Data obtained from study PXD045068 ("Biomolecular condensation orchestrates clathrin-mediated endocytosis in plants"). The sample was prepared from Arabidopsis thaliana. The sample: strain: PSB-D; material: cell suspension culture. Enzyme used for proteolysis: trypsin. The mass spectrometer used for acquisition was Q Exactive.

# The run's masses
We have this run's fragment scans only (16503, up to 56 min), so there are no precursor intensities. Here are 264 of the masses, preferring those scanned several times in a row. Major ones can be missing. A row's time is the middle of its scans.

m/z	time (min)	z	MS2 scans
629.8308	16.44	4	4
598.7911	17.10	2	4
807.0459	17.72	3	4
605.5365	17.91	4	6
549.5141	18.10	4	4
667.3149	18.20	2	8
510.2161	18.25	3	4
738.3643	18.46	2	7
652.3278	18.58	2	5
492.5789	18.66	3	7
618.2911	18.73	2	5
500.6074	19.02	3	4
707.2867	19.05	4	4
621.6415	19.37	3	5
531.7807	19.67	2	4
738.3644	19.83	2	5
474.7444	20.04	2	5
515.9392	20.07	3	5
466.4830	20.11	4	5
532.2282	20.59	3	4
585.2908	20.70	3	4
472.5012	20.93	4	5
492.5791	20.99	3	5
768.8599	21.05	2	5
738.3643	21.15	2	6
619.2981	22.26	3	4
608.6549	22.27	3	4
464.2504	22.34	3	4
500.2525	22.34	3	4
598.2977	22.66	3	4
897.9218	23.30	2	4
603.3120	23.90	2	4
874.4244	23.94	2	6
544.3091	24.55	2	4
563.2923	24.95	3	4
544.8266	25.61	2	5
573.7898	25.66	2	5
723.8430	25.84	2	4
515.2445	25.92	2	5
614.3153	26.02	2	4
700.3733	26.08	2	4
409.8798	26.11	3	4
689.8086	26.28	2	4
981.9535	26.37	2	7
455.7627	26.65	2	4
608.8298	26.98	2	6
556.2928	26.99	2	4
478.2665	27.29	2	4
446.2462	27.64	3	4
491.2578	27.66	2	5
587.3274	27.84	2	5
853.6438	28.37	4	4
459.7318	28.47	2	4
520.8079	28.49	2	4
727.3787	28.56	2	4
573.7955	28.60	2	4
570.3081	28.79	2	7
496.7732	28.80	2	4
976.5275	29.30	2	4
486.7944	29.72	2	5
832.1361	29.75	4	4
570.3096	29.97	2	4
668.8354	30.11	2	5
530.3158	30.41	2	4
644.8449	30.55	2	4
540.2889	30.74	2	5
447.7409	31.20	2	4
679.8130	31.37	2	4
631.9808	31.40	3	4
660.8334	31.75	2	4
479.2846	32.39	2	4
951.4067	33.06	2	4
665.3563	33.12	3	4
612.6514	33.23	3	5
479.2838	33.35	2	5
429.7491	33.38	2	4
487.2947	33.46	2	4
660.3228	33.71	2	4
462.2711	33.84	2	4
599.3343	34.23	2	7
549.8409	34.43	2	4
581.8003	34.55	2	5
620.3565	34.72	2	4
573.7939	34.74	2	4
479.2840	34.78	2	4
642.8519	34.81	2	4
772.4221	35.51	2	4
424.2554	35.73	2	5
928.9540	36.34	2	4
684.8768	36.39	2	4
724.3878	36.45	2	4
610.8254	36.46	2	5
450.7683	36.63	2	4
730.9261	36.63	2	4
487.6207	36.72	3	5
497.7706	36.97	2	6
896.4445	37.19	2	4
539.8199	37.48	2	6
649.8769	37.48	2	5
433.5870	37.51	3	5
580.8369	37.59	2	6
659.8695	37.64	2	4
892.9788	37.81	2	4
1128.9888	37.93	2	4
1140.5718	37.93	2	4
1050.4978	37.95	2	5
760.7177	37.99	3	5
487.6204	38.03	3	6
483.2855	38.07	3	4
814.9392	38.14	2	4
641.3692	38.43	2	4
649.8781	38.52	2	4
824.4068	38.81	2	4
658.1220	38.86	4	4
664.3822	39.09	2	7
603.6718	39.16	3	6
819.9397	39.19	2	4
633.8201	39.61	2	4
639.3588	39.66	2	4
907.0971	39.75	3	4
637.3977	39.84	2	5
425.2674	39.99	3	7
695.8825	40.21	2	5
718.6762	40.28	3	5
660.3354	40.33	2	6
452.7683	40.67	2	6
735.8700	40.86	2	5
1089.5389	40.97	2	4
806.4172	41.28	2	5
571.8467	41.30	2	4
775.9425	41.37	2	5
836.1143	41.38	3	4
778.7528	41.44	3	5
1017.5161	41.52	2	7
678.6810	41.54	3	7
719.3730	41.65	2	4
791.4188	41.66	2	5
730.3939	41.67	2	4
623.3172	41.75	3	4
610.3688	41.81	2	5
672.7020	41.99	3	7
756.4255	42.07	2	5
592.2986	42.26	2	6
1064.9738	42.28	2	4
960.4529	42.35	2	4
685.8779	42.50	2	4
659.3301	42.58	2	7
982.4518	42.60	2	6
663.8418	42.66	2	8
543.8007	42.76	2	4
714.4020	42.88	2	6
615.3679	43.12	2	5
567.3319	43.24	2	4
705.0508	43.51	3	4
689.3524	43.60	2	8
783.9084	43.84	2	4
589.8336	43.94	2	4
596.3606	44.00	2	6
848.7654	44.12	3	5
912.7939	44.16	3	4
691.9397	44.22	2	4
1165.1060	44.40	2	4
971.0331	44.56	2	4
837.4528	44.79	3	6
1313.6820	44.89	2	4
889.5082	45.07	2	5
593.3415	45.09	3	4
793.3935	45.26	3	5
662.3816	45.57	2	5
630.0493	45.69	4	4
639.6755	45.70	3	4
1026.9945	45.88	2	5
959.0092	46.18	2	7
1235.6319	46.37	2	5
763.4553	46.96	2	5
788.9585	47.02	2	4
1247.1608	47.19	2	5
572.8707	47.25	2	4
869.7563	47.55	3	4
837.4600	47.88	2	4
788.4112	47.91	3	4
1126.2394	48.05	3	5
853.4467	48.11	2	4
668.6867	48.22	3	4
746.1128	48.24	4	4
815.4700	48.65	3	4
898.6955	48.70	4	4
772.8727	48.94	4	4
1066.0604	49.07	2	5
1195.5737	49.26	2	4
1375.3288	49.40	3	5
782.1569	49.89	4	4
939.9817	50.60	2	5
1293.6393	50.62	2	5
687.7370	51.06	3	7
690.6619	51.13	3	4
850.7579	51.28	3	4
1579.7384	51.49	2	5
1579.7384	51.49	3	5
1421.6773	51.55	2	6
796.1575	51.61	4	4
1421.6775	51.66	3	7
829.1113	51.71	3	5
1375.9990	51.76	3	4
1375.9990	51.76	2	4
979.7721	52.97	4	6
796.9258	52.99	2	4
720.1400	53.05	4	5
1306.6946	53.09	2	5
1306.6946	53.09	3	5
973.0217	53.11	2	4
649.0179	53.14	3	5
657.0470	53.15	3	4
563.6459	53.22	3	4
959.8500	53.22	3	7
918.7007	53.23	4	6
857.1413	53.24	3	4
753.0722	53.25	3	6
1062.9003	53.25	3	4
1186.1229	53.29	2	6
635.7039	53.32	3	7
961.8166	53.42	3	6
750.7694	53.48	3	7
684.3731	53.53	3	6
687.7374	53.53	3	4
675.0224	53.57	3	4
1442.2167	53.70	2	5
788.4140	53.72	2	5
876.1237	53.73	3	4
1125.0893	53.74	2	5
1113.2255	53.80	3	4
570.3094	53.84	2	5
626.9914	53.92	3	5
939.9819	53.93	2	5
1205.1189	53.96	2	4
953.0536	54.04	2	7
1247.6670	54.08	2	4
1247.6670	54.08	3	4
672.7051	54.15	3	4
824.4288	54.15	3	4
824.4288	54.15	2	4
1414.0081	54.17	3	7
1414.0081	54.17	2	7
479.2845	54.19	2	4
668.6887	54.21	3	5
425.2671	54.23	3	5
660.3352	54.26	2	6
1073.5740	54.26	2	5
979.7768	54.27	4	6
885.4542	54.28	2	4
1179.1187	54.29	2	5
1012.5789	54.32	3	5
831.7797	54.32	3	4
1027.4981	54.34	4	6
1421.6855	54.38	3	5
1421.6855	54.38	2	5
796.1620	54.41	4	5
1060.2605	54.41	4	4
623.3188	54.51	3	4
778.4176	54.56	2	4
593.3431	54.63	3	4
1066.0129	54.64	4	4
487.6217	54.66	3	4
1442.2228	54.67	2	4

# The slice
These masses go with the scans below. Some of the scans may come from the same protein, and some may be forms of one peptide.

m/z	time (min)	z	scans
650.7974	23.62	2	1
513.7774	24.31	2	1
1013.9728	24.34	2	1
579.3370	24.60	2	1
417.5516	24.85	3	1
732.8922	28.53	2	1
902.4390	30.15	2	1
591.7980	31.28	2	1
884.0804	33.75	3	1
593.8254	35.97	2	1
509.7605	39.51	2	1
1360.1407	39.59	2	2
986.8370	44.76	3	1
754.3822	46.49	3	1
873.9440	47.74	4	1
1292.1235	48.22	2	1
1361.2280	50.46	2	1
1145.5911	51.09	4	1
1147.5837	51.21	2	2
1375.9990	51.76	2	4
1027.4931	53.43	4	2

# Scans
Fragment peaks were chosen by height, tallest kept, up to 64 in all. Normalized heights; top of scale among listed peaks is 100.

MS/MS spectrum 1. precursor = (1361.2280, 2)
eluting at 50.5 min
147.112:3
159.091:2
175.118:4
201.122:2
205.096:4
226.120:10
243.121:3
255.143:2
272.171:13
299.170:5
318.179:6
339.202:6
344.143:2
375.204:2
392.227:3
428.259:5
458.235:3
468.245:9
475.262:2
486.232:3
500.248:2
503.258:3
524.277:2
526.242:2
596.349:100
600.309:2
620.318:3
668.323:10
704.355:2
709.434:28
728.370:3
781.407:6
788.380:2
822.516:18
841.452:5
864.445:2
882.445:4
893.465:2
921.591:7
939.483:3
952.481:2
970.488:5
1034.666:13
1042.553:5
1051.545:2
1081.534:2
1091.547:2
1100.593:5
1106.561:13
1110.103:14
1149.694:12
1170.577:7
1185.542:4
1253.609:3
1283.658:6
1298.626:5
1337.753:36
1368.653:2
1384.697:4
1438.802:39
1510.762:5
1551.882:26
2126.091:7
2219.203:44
Leading candidate: GFLGQPQLEEALTGMDLVIIPAGVPR (fairly confident)
Protein: Malate dehydrogenase 1, peroxisomal (PMDH1, O82399)
Assigned peaks: 175.118 = y1 | 272.171 = y2 | 428.259 = y4 | 596.349 = y6 | 709.434 = y7 | 822.516 = y8 | 921.591 = y9 | 1034.666 = y10 | 1149.694 = y11 | 1337.753 = y13 | 1438.802 = y14 | 1551.882 = y15 | 2219.203 = y21 | 1110.103 = y21++ | 205.096 = b2 | 318.179 = b3 | 375.204 = b4 | 503.258 = b5 | 600.309 = b6 | 728.370 = b7 | 841.452 = b8 | 970.488 = b9 | 1170.577 = b11 | 1283.658 = b12 | 1384.697 = b13 | 2126.091 = b20 | 255.143 = y2-NH3 | 486.232 = b5-NH3 | 952.481 = b9-H2O | 1081.534 = b10-H2O | 475.262 = a5 | 299.170 = internal-LGQ | 339.202 = internal-PQL | 468.245 = internal-PQLE | 668.323 = internal-PQLEEA

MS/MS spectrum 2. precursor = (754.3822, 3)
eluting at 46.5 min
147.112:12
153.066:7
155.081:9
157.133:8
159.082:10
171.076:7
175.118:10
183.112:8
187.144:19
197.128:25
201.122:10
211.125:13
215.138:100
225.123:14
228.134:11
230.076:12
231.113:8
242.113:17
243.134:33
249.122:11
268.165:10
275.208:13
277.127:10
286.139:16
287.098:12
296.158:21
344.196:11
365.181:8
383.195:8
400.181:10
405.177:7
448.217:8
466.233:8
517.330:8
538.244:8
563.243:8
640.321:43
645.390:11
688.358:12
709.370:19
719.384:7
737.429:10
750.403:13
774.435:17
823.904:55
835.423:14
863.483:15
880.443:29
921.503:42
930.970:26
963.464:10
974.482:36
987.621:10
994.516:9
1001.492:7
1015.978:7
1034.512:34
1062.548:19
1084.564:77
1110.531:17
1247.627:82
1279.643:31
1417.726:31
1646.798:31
Leading candidate: ELASTINDGLYYFEQELKK (confident)
Protein: La-related protein 1A (LARP1A, Q940X9)
Assigned peaks: 147.112 = y1 | 275.208 = y2 | 517.330 = y4 | 645.390 = y5 | 774.435 = y6 | 921.503 = y7 | 1084.564 = y8 | 1247.627 = y9 | 1417.726 = y11 | 709.370 = y11++ | 1646.798 = y13 | 823.904 = y13++ | 880.443 = y14++ | 930.970 = y15++ | 974.482 = y16++ | 243.134 = b2 | 1001.492 = y17-NH3++ | 225.123 = b2-H2O | 296.158 = b3-H2O | 383.195 = b4-H2O | 215.138 = a2 | 228.134 = internal-IN | 230.076 = internal-ND | 286.139 = internal-DGL | 287.098 = internal-NDG | 400.181 = internal-INDG | 405.177 = internal-FEQ

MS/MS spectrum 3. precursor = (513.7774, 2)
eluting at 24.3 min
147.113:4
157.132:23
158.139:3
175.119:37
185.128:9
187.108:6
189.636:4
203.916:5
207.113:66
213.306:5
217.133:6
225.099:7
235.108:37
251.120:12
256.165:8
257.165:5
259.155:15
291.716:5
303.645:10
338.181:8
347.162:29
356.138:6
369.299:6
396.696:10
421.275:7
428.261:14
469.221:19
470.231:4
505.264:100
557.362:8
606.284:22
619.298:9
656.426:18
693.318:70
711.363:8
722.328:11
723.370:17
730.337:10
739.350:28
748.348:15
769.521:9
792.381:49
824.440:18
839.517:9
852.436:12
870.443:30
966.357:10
Leading candidate: RFFSSNIR (fairly confident)
Protein: La-related protein 1A (LARP1A, Q940X9)
Assigned peaks: 175.119 = y1 | 723.370 = y6 | 870.443 = y7 | 739.350 = b6 | 852.436 = b7 | 722.328 = b6-NH3 | 824.440 = a7 | 505.264 = prec-NH3++

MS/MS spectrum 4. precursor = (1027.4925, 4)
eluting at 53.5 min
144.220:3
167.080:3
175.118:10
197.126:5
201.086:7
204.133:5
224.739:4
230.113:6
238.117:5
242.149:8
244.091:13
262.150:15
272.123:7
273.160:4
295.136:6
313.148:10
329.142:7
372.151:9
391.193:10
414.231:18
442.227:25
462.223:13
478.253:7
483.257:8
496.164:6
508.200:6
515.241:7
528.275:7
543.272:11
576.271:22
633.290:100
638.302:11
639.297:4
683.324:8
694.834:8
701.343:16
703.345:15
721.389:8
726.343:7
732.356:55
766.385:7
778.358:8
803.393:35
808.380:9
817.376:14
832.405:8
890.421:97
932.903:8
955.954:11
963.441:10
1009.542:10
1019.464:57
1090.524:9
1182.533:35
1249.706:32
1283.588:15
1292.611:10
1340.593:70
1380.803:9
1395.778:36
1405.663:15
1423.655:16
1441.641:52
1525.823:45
Leading candidate: no peptide assigned

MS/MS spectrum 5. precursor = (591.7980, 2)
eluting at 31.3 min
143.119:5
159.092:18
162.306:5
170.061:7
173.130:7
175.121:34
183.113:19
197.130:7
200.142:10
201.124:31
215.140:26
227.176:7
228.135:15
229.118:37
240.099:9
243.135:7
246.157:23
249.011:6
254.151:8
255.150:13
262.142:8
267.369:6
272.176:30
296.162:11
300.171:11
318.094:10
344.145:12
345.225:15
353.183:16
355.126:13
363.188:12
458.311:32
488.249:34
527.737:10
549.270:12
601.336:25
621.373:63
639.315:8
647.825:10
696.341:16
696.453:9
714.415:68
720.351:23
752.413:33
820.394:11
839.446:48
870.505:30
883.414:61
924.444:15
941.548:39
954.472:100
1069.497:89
Leading candidate: LDDSMYLVAR (fairly confident)
Protein: Eukaryotic translation initiation factor 3 subunit D (At5g44320, Q9FKV6)
Assigned peaks: 175.121 = y1 | 246.157 = y2 | 345.225 = y3 | 458.311 = y4 | 621.373 = y5 | 752.413 = y6 | 839.446 = y7 | 954.472 = y8 | 1069.497 = y9 | 229.118 = b2 | 344.145 = b3 | 201.124 = a2 | 318.094 = internal-DDS

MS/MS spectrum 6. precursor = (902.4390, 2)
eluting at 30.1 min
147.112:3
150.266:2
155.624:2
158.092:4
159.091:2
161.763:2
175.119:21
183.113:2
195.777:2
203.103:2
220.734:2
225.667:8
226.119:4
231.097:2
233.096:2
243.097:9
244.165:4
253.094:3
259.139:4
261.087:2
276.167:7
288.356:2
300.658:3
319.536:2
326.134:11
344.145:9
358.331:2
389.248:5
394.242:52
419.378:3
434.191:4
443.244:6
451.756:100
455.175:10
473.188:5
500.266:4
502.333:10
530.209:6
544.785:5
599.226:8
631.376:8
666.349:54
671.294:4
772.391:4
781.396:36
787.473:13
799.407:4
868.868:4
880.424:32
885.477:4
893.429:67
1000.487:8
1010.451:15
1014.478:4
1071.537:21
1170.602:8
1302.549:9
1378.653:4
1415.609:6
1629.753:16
Leading candidate: [Acetyl]-AETEGSVADDRELITR (confident)
Protein: La-related protein 1A (LARP1A, Q940X9)
Assigned peaks: 175.119 = y1 | 276.167 = y2 | 389.248 = y3 | 502.333 = y4 | 631.376 = y5 | 787.473 = y6 | 544.785 = y9++ | 666.349 = y12++ | 781.396 = y14++ | 243.097 = b2 | 344.145 = b3 | 473.188 = b4 | 530.209 = b5 | 1302.549 = b12 | 1415.609 = b13 | 1629.753 = b15 | 158.092 = y1-NH3 | 259.139 = y2-NH3 | 885.477 = y7-NH3 | 500.266 = y8-H2O++ | 1071.537 = y9-NH3 | 1170.602 = y10-NH3 | 772.391 = y14-H2O++ | 326.134 = b3-H2O | 455.175 = b4-H2O | 599.226 = b6-H2O | 893.429 = prec-H2O++ | 203.103 = internal-ET-CO | 231.097 = internal-ET

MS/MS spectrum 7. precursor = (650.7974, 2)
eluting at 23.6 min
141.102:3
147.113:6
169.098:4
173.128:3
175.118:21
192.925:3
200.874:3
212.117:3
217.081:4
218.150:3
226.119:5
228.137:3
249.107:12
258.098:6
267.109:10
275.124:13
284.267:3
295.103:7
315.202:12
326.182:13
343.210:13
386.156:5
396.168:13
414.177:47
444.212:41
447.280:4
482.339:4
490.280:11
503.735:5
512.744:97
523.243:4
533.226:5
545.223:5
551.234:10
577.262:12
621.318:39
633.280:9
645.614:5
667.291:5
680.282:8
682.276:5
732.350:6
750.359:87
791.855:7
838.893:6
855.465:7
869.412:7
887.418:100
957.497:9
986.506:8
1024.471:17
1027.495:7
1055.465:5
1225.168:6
Leading candidate: FEHHEMFPAR (confident)
Protein: Diaminopimelate epimerase, chloroplastic (DAPF, Q9LFG2)
Assigned peaks: 175.118 = y1 | 343.210 = y3 | 490.280 = y4 | 621.318 = y5 | 750.359 = y6 | 887.418 = y7 | 444.212 = y7++ | 1024.471 = y8 | 512.744 = y8++ | 577.262 = y9++ | 414.177 = b3 | 551.234 = b4 | 680.282 = b5 | 326.182 = y3-NH3 | 732.350 = y6-H2O | 869.412 = y7-H2O | 503.735 = y8-H2O++ | 396.168 = b3-H2O | 533.226 = b4-H2O | 523.243 = a4 | 141.102 = internal-PA-CO | 169.098 = internal-PA | 267.109 = internal-EH | 275.124 = internal-HH

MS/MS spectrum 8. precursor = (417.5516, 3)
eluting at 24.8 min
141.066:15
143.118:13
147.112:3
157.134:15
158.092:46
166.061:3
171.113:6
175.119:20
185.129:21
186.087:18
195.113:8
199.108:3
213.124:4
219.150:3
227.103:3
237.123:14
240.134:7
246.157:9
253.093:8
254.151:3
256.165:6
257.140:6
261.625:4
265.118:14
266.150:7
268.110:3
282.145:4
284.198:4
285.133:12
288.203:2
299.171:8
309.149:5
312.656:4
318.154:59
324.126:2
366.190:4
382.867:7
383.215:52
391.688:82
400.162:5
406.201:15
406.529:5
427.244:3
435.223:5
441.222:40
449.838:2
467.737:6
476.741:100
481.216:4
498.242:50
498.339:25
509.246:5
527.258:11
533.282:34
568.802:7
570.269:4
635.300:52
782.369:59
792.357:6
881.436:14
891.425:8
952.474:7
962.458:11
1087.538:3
Leading candidate: NALAVFHDHAR (confident)
Protein: NF-X1-type zinc finger protein NFXL1 (NFXL1, Q9SY59)
Assigned peaks: 175.119 = y1 | 246.157 = y2 | 383.215 = y3 | 498.242 = y4 | 635.300 = y5 | 318.154 = y5++ | 782.369 = y6 | 391.688 = y6++ | 881.436 = y7 | 441.222 = y7++ | 952.474 = y8 | 476.741 = y8++ | 533.282 = y9++ | 568.802 = y10++ | 186.087 = b2 | 299.171 = b3 | 366.190 = y3-NH3 | 481.216 = y4-NH3 | 309.149 = y5-H2O++ | 467.737 = y8-H2O++ | 282.145 = b3-NH3 | 158.092 = a2 | 143.118 = internal-AV-CO | 157.134 = internal-AL-CO | 171.113 = internal-AV | 185.129 = internal-AL | 253.093 = internal-HD | 256.165 = internal-ALA | 257.140 = internal-FH-CO | 284.198 = internal-LAV | 285.133 = internal-FH | 400.162 = internal-FHD

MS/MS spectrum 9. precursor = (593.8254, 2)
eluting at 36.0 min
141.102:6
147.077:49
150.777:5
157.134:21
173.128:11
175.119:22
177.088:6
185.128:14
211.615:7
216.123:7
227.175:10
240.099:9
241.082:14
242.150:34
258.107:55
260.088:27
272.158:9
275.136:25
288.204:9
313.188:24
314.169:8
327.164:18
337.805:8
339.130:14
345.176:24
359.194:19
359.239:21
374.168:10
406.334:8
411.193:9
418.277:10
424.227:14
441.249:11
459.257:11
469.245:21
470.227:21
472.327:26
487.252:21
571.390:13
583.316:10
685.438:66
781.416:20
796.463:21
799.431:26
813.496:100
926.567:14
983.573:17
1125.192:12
Leading candidate: QESGIEAIALR (leaning)
Protein: hypothetical protein (AT9943_LOCUS22027, A0A7G2FFX3), if the peptide is right
Assigned peaks: 175.119 = y1 | 288.204 = y2 | 359.239 = y3 | 472.327 = y4 | 258.107 = b2 | 240.099 = b2-H2O | 241.082 = b2-NH3

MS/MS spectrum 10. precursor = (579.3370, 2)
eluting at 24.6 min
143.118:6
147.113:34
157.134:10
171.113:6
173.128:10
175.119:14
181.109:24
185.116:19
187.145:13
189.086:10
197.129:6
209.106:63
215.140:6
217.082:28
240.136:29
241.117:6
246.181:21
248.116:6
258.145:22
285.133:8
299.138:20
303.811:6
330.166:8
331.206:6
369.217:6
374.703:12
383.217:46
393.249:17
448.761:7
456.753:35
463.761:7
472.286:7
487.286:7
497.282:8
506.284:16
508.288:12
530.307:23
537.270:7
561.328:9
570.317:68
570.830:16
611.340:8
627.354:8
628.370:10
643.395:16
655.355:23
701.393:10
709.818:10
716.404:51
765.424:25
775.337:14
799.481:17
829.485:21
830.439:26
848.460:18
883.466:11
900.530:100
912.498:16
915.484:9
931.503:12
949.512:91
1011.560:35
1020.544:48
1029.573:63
Leading candidate: KETGVLHFVK (confident)
Protein: Diaminopimelate epimerase, chloroplastic (DAPF, Q9LFG2)
Assigned peaks: 147.113 = y1 | 246.181 = y2 | 393.249 = y3 | 530.307 = y4 | 643.395 = y5 | 799.481 = y7 | 900.530 = y8 | 1029.573 = y9 | 258.145 = b2 | 628.370 = b6 | 765.424 = b7 | 383.217 = b7++ | 912.498 = b8 | 456.753 = b8++ | 1011.560 = b9 | 506.284 = b9++ | 240.136 = b2-H2O | 241.117 = b2-NH3 | 611.340 = b6-NH3 | 374.703 = b7-NH3++ | 497.282 = b9-H2O++ | 570.830 = prec-NH3++ | 285.133 = internal-HF

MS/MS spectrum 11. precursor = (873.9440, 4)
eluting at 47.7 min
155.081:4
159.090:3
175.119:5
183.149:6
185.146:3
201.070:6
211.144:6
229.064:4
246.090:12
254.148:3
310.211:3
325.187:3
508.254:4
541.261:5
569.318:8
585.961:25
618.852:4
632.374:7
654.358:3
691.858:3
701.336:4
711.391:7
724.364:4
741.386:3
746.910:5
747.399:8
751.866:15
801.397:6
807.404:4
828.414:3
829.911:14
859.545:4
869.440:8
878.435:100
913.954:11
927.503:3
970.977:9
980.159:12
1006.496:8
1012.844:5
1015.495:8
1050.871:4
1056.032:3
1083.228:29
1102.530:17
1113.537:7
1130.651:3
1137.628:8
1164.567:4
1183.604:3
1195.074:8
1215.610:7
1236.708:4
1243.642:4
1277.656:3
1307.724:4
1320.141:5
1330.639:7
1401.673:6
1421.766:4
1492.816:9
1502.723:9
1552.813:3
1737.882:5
Leading candidate: MNPLVSVLHLYDVANAPGVTADISHMDTSAVVR (confident)
Protein: Malate dehydrogenase 1, peroxisomal (PMDH1, O82399)
Assigned peaks: 175.119 = y1 | 632.374 = y6 | 747.399 = y7 | 878.435 = y8 | 1015.495 = y9 | 508.254 = y9++ | 1102.530 = y10 | 1215.610 = y11 | 1330.639 = y12 | 1401.673 = y13 | 701.336 = y13++ | 1502.723 = y14 | 751.866 = y14++ | 801.397 = y15++ | 829.911 = y16++ | 585.961 = y17+++ | 913.954 = y18++ | 970.977 = y19++ | 1006.496 = y20++ | 1056.032 = y21++ | 1113.537 = y22++ | 1195.074 = y23++ | 1320.141 = y25++ | 980.159 = y28+++ | 1050.871 = y30+++ | 1083.228 = y31+++ | 246.090 = b2 | 741.386 = b7 | 691.858 = b12++ | 1552.813 = b14 | 1737.882 = b16 | 869.440 = b16++ | 229.064 = b2-NH3 | 724.364 = b7-NH3 | 155.081 = internal-PG | 183.149 = internal-PL-CO | 211.144 = internal-PL | 254.148 = internal-PGV | 310.211 = internal-PLV | 325.187 = internal-NPL | 541.261 = internal-PGVTAD

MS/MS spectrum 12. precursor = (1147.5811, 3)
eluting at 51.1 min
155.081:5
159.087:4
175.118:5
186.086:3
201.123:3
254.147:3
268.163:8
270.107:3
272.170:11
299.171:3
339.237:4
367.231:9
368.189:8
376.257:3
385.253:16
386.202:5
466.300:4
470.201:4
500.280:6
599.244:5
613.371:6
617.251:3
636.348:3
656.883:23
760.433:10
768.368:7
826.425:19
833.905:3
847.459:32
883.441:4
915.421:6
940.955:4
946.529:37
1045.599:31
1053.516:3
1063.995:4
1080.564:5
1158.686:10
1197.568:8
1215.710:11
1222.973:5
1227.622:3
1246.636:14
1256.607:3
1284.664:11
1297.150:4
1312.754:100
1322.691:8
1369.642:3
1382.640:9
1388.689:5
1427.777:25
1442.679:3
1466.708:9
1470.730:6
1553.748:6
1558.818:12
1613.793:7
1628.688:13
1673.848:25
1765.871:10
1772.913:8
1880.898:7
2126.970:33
Leading candidate: GGAISIGGPHPPFYDSLVDMDPGLVVSFLDLPR selected as M+2 (confident)
Protein: NF-X1-type zinc finger protein NFXL1 (NFXL1, Q9SY59)
Assigned peaks: 175.118 = y1 | 272.170 = y2 | 385.253 = y3 | 500.280 = y4 | 613.371 = y5 | 760.433 = y6 | 847.459 = y7 | 946.529 = y8 | 1045.599 = y9 | 1158.686 = y10 | 1215.710 = y11 | 1312.754 = y12 | 656.883 = y12++ | 1427.777 = y13 | 1558.818 = y14 | 1673.848 = y15 | 1772.913 = y16 | 1470.730 = y27++ | 186.086 = b3 | 299.171 = b4 | 386.202 = b5 | 1466.708 = b15 | 1553.748 = b16 | 833.905 = b17++ | 1765.871 = b18 | 883.441 = b18++ | 1880.898 = b19 | 940.955 = b19++ | 2126.970 = b21 | 1063.995 = b21++ | 1197.568 = b24++ | 368.189 = b5-H2O | 768.368 = b16-H2O++ | 155.081 = internal-GP | 201.123 = internal-IS | 268.163 = internal-PGL | 270.107 = internal-DPG | 367.231 = internal-PGLV | 466.300 = internal-PGLVV

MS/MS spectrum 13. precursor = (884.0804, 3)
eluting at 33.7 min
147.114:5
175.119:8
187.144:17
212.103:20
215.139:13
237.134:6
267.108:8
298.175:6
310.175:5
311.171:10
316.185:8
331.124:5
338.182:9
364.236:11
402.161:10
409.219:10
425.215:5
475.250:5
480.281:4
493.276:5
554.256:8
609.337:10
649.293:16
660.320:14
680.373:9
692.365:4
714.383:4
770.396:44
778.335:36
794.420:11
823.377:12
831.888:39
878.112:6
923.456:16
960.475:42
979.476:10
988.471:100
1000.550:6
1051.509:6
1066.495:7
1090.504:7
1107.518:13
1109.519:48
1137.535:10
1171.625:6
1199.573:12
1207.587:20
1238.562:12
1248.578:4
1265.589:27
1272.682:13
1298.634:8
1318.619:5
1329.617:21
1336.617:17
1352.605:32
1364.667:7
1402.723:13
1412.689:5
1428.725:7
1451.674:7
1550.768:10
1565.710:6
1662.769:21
Leading candidate: RETFDEPIPNVNEGEENASIAYR (confident)
Protein: Eukaryotic translation initiation factor 3 subunit D (At5g44320, Q9FKV6)
Assigned peaks: 175.119 = y1 | 338.182 = y2 | 409.219 = y3 | 609.337 = y5 | 680.373 = y6 | 794.420 = y7 | 923.456 = y8 | 1109.519 = y10 | 1238.562 = y11 | 1352.605 = y12 | 1451.674 = y13 | 1565.710 = y14 | 1662.769 = y15 | 831.888 = y15++ | 649.293 = b5 | 778.335 = b6 | 988.471 = b8 | 1199.573 = b10 | 1298.634 = b11 | 1412.689 = b12 | 823.377 = y15-NH3++ | 960.475 = a8 | 212.103 = internal-PN | 311.171 = internal-PNV | 402.161 = internal-ENAS | 425.215 = internal-PNVN | 554.256 = internal-PNVNE

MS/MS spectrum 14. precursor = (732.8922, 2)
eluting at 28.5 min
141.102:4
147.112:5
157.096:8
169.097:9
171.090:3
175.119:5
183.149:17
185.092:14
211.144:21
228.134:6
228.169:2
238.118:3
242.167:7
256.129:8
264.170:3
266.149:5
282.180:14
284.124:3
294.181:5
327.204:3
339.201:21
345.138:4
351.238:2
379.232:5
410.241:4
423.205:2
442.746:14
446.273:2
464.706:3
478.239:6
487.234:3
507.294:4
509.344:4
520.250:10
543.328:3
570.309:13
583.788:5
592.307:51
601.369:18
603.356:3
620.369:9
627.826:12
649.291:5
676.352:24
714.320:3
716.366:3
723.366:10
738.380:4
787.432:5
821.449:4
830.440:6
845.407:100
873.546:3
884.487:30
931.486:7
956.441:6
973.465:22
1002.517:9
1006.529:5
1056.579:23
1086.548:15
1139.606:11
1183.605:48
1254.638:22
Leading candidate: LPAPLQPVESSGNR (confident)
Protein: NF-X1-type zinc finger protein NFXL1 (NFXL1, Q9SY59)
Assigned peaks: 175.119 = y1 | 520.250 = y5 | 649.291 = y6 | 845.407 = y8 | 423.205 = y8++ | 973.465 = y9 | 487.234 = y9++ | 1086.548 = y10 | 1183.605 = y11 | 592.307 = y11++ | 1254.638 = y12 | 627.826 = y12++ | 676.352 = y13++ | 211.144 = b2 | 282.180 = b3 | 379.232 = b4 | 620.369 = b6 | 956.441 = y9-NH3 | 478.239 = y9-H2O++ | 583.788 = y11-NH3++ | 264.170 = b3-H2O | 603.356 = b6-NH3 | 183.149 = a2 | 351.238 = a4 | 141.102 = internal-PA-CO | 169.097 = internal-PA | 266.149 = internal-PAP | 339.201 = internal-PLQ | 410.241 = internal-APLQ | 507.294 = internal-PAPLQ

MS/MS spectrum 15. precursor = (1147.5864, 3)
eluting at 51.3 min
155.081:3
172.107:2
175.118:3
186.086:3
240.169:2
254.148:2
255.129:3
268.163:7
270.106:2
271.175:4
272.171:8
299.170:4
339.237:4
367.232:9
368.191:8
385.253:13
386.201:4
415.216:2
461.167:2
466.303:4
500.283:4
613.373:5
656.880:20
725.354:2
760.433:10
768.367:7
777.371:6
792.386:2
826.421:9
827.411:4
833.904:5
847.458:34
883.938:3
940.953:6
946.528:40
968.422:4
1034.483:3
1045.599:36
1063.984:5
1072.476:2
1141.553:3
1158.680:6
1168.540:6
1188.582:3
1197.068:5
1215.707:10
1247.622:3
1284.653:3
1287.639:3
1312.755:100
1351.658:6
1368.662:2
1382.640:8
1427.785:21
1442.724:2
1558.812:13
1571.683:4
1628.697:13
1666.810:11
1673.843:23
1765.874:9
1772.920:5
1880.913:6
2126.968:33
Leading candidate: GGAISIGGPHPPFYDSLVDMDPGLVVSFLDLPR selected as M+2 (confident)
Protein: NF-X1-type zinc finger protein NFXL1 (NFXL1, Q9SY59)
Assigned peaks: 175.118 = y1 | 272.171 = y2 | 385.253 = y3 | 500.283 = y4 | 613.373 = y5 | 760.433 = y6 | 847.458 = y7 | 946.528 = y8 | 1045.599 = y9 | 1158.680 = y10 | 1215.707 = y11 | 1312.755 = y12 | 656.880 = y12++ | 1427.785 = y13 | 1558.812 = y14 | 1673.843 = y15 | 1772.920 = y16 | 186.086 = b3 | 299.170 = b4 | 386.201 = b5 | 1351.658 = b14 | 777.371 = b16++ | 1666.810 = b17 | 833.904 = b17++ | 1765.874 = b18 | 1880.913 = b19 | 940.953 = b19++ | 2126.968 = b21 | 1063.984 = b21++ | 368.191 = b5-H2O | 415.216 = b10-H2O++ | 768.367 = b16-H2O++ | 1188.582 = b24-H2O++ | 1287.639 = b26-H2O++ | 271.175 = a4 | 155.081 = internal-GP | 268.163 = internal-PGL | 270.106 = internal-DPG | 367.232 = internal-PGLV | 461.167 = internal-VDMD | 466.303 = internal-PGLVV

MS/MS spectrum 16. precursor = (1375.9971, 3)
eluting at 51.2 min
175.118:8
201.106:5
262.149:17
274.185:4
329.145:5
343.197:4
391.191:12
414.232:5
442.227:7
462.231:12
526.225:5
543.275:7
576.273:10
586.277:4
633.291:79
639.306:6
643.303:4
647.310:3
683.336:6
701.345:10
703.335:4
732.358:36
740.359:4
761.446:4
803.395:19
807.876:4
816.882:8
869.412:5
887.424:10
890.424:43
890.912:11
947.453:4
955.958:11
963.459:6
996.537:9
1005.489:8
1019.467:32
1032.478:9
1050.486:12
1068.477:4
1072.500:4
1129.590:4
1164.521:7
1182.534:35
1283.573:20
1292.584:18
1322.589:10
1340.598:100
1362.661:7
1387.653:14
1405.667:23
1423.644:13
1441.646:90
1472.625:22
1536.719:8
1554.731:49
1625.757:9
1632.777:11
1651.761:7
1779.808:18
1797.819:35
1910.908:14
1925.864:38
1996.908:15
Leading candidate: unidentified

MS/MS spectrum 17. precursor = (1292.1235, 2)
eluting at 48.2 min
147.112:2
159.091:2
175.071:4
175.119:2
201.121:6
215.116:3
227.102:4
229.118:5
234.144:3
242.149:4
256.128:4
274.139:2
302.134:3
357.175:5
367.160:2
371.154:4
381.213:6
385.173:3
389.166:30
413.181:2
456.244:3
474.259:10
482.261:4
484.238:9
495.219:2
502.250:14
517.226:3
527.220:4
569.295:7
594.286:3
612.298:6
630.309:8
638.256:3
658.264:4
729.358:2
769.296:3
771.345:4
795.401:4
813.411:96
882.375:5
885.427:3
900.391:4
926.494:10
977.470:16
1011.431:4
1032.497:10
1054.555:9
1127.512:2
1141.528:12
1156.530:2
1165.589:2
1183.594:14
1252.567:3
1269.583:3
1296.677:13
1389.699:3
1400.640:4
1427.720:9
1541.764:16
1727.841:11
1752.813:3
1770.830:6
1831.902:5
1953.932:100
Leading candidate: SSVDIQPEWNMLEQIPFSTFSK (confident)
Protein: Eukaryotic translation initiation factor 3 subunit D (At5g44320, Q9FKV6)
Assigned peaks: 147.112 = y1 | 234.144 = y2 | 381.213 = y3 | 482.261 = y4 | 569.295 = y5 | 813.411 = y7 | 926.494 = y8 | 1054.555 = y9 | 1183.594 = y10 | 1296.677 = y11 | 1427.720 = y12 | 1541.764 = y13 | 1727.841 = y14 | 1953.932 = y16 | 977.470 = y16++ | 175.071 = b2 | 274.139 = b3 | 389.166 = b4 | 502.250 = b5 | 630.309 = b6 | 1156.530 = b10 | 1400.640 = b12 | 1770.830 = b15 | 795.401 = y7-H2O | 1165.589 = y10-H2O | 1032.497 = y17-H2O++ | 256.128 = b3-H2O | 371.154 = b4-H2O | 484.238 = b5-H2O | 612.298 = b6-H2O | 1752.813 = b15-H2O | 201.121 = internal-DI-CO | 227.102 = internal-PE | 229.118 = internal-DI | 242.149 = internal-IQ | 302.134 = internal-SVD | 357.175 = internal-DIQ | 413.181 = internal-PEW | 456.244 = internal-VDIQ | 527.220 = internal-PEWN | 658.264 = internal-PEWNM | 771.345 = internal-PEWNML | 159.091 = imm W

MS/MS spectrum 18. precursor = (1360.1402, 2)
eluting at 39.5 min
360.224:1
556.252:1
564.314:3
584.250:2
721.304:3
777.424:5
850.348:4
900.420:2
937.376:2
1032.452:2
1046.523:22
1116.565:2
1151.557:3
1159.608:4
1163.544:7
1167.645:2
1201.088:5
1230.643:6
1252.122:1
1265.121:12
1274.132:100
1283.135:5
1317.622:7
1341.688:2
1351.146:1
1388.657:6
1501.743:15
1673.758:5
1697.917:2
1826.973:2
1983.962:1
Leading candidate: unidentified

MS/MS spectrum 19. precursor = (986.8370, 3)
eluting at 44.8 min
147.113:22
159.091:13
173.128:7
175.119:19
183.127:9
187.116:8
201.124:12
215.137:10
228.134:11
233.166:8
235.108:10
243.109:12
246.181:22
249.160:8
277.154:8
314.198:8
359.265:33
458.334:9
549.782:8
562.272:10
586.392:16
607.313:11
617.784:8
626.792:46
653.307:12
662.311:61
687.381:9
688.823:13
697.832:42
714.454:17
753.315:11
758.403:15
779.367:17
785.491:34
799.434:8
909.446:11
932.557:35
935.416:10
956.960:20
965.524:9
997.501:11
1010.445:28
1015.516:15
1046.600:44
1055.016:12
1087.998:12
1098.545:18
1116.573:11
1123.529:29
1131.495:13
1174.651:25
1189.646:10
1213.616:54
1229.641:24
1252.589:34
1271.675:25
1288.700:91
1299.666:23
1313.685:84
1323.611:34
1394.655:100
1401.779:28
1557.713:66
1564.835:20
Leading candidate: DDINSAHSLGLEAAYINQNFAQQVLVK (confident)
Protein: Eukaryotic translation initiation factor 3 subunit D (At5g44320, Q9FKV6)
Assigned peaks: 147.113 = y1 | 246.181 = y2 | 359.265 = y3 | 458.334 = y4 | 586.392 = y5 | 714.454 = y6 | 785.491 = y7 | 932.557 = y8 | 1046.600 = y9 | 1174.651 = y10 | 1288.700 = y11 | 1401.779 = y12 | 1564.835 = y13 | 753.315 = b7 | 1010.445 = b10 | 1123.529 = b11 | 562.272 = b11++ | 1252.589 = b12 | 626.792 = b12++ | 1323.611 = b13 | 662.311 = b13++ | 1394.655 = b14 | 697.832 = b14++ | 1557.713 = b15 | 779.367 = b15++ | 956.960 = b18++ | 1271.675 = y11-NH3 | 1299.666 = y24-NH3++ | 935.416 = b9-H2O | 617.784 = b12-H2O++ | 653.307 = b13-H2O++ | 688.823 = b14-H2O++ | 173.128 = internal-SL-CO | 201.124 = internal-SL | 228.134 = internal-IN | 235.108 = internal-AY | 243.109 = internal-NQ | 249.160 = internal-YI-CO | 277.154 = internal-YI

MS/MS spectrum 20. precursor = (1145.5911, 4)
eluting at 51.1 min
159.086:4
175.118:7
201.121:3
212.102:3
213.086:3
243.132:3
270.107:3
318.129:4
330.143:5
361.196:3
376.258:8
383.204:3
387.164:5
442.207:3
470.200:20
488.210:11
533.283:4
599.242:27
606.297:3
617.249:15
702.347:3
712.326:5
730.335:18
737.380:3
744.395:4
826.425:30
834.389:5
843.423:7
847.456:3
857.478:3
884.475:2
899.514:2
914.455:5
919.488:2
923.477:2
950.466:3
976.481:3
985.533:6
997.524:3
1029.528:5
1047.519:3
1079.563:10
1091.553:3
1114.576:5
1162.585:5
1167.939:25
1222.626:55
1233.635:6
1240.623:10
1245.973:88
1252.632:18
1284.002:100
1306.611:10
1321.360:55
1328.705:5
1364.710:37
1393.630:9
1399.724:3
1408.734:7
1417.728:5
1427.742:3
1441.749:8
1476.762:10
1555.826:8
Leading candidate: [Gln->pyro-Glu]-QFAGTEILAYVSQVHHVVLPEELVDHENLTLEQIENNIVR (fairly confident)
Protein: Chorismate synthase, chloroplastic (EMB1144, P57720)
Assigned peaks: 175.118 = y1 | 744.395 = y6 | 857.478 = y7 | 985.533 = y8 | 1114.576 = y9 | 1328.705 = y11 | 1555.826 = y13 | 1252.632 = y21++ | 1476.762 = y25++ | 1222.626 = y31+++ | 1284.002 = y33+++ | 1364.710 = y35+++ | 330.143 = b3 | 387.164 = b4 | 488.210 = b5 | 617.249 = b6 | 730.335 = b7 | 843.423 = b8 | 914.455 = b9 | 1399.724 = y24-NH3++ | 470.200 = b5-H2O | 599.242 = b6-H2O | 712.326 = b7-H2O | 1029.528 = b19-H2O++ | 243.132 = internal-EI
Probable second peptide in the scan: TTDIPWVALIGQSVSIASAQSGGSENSLETAWR, 3+, precursor 1144.57. Ions: 318.129 = b3 | 361.196 = y2 | 533.283 = y4 | 976.481 = y8 | 997.524 = b9 | 1393.630 = y13

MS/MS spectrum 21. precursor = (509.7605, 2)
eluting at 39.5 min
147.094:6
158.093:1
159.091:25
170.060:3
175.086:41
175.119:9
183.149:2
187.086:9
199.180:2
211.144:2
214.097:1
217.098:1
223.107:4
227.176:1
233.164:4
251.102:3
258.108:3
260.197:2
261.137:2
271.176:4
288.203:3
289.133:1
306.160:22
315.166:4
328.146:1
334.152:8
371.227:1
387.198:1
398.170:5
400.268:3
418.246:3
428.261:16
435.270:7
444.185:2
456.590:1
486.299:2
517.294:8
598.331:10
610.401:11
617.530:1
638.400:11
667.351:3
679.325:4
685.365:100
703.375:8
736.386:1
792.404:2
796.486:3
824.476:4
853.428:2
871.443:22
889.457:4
Leading candidate: FWSYFLR (confident)
Protein: La-related protein 1A (LARP1A, Q940X9)
Assigned peaks: 175.119 = y1 | 288.203 = y2 | 435.270 = y3 | 598.331 = y4 | 685.365 = y5 | 871.443 = y6 | 334.152 = b2 | 158.093 = y1-NH3 | 271.176 = y2-NH3 | 418.246 = y3-NH3 | 667.351 = y5-H2O | 853.428 = y6-H2O | 306.160 = a2 | 223.107 = internal-SY-CO | 251.102 = internal-SY | 398.170 = internal-SYF | 159.091 = imm W

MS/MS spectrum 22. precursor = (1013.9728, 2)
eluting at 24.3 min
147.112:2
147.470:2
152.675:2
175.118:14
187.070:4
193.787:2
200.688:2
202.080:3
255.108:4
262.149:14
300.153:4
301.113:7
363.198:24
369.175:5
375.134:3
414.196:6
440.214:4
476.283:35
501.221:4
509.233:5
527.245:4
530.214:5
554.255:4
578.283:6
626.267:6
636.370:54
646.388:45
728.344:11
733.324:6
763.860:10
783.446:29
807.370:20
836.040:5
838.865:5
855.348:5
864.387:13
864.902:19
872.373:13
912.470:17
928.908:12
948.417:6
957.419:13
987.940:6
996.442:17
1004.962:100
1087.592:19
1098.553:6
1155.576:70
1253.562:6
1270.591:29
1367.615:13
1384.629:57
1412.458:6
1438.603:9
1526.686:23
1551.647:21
Leading candidate: LGENSAANDGGEEHGIITSR (confident)
Protein: La-related protein 1A (LARP1A, Q940X9)
Assigned peaks: 175.118 = y1 | 262.149 = y2 | 363.198 = y3 | 476.283 = y4 | 646.388 = y6 | 783.446 = y7 | 912.470 = y8 | 1098.553 = y10 | 1155.576 = y11 | 578.283 = y11++ | 1270.591 = y12 | 1384.629 = y13 | 728.344 = y14++ | 1526.686 = y15 | 763.860 = y15++ | 807.370 = y16++ | 864.387 = y17++ | 928.908 = y18++ | 957.419 = y19++ | 300.153 = b3 | 414.196 = b4 | 501.221 = b5 | 872.373 = b9 | 1438.603 = b15 | 1551.647 = b16 | 1253.562 = y12-NH3 | 1367.615 = y13-NH3 | 948.417 = y19-H2O++ | 554.255 = b6-H2O | 626.267 = b7-NH3 | 855.348 = b9-NH3 | 1004.962 = prec-H2O++ | 187.070 = internal-GE | 202.080 = internal-NS | 301.113 = internal-GEN

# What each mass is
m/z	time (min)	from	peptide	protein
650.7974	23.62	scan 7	FEHHEMFPAR	DAPF
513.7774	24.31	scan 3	RFFSSNIR	LARP1A
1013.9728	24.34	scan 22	LGENSAANDGGEEHGIITSR	LARP1A
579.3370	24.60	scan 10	KETGVLHFVK	DAPF
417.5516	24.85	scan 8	NALAVFHDHAR	NFXL1
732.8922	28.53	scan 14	LPAPLQPVESSGNR	NFXL1
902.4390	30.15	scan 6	[Acetyl]-AETEGSVADDRELITR	LARP1A
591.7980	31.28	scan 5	LDDSMYLVAR	Eukaryotic translation initiation factor 3 subunit D (Q9FKV6)
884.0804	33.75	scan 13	RETFDEPIPNVNEGEENASIAYR	Eukaryotic translation initiation factor 3 subunit D (Q9FKV6)
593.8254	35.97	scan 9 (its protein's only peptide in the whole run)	QESGIEAIALR (uncertain)	hypothetical protein (A0A7G2FFX3), if the peptide is right (rests on one peptide)
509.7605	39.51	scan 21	FWSYFLR	LARP1A
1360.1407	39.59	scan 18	no label	-
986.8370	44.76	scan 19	DDINSAHSLGLEAAYINQNFAQQVLVK	Eukaryotic translation initiation factor 3 subunit D (Q9FKV6)
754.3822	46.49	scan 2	ELASTINDGLYYFEQELKK	LARP1A
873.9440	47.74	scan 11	MNPLVSVLHLYDVANAPGVTADISHMDTSAVVR	PMDH1
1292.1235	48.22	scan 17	SSVDIQPEWNMLEQIPFSTFSK	Eukaryotic translation initiation factor 3 subunit D (Q9FKV6)
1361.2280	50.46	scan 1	GFLGQPQLEEALTGMDLVIIPAGVPR	PMDH1
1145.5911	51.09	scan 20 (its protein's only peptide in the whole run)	[Gln->pyro-Glu]-QFAGTEILAYVSQVHHVVLPEELVDHENLTLEQIENNIVR	EMB1144 (rests on one peptide)
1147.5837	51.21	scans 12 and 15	GGAISIGGPHPPFYDSLVDMDPGLVVSFLDLPR selected as M+2	NFXL1
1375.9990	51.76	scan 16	no label	-
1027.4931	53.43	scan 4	no label	-

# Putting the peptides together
- Scans 1 and 11: 2 peptides of Malate dehydrogenase 1, peroxisomal (PMDH1, O82399). These scans cover residues 64-122 of its 354 residues.
- Scans 2, 3, 6, 21 and 22: 5 peptides of La-related protein 1A (LARP1A, Q940X9). These scans cover residues 3-18, 509-527, 556-575, 592-599 and 703-709 of its 826 residues.
- Scans 5, 13, 17 and 19: 4 peptides of Eukaryotic translation initiation factor 3 subunit D (At5g44320, Q9FKV6). These scans cover residues 179-200, 323-349, 353-375 and 381-390 of its 588 residues.
- Scans 7 and 10: 2 peptides of Diaminopimelate epimerase, chloroplastic (DAPF, Q9LFG2). These scans cover residues 73-82 and 267-276 of its 362 residues.
- Scans 8, 12, 14 and 15: 3 peptides of NF-X1-type zinc finger protein NFXL1 (NFXL1, Q9SY59). These scans cover residues 824-837, 976-1008 and 1032-1042 of its 1188 residues.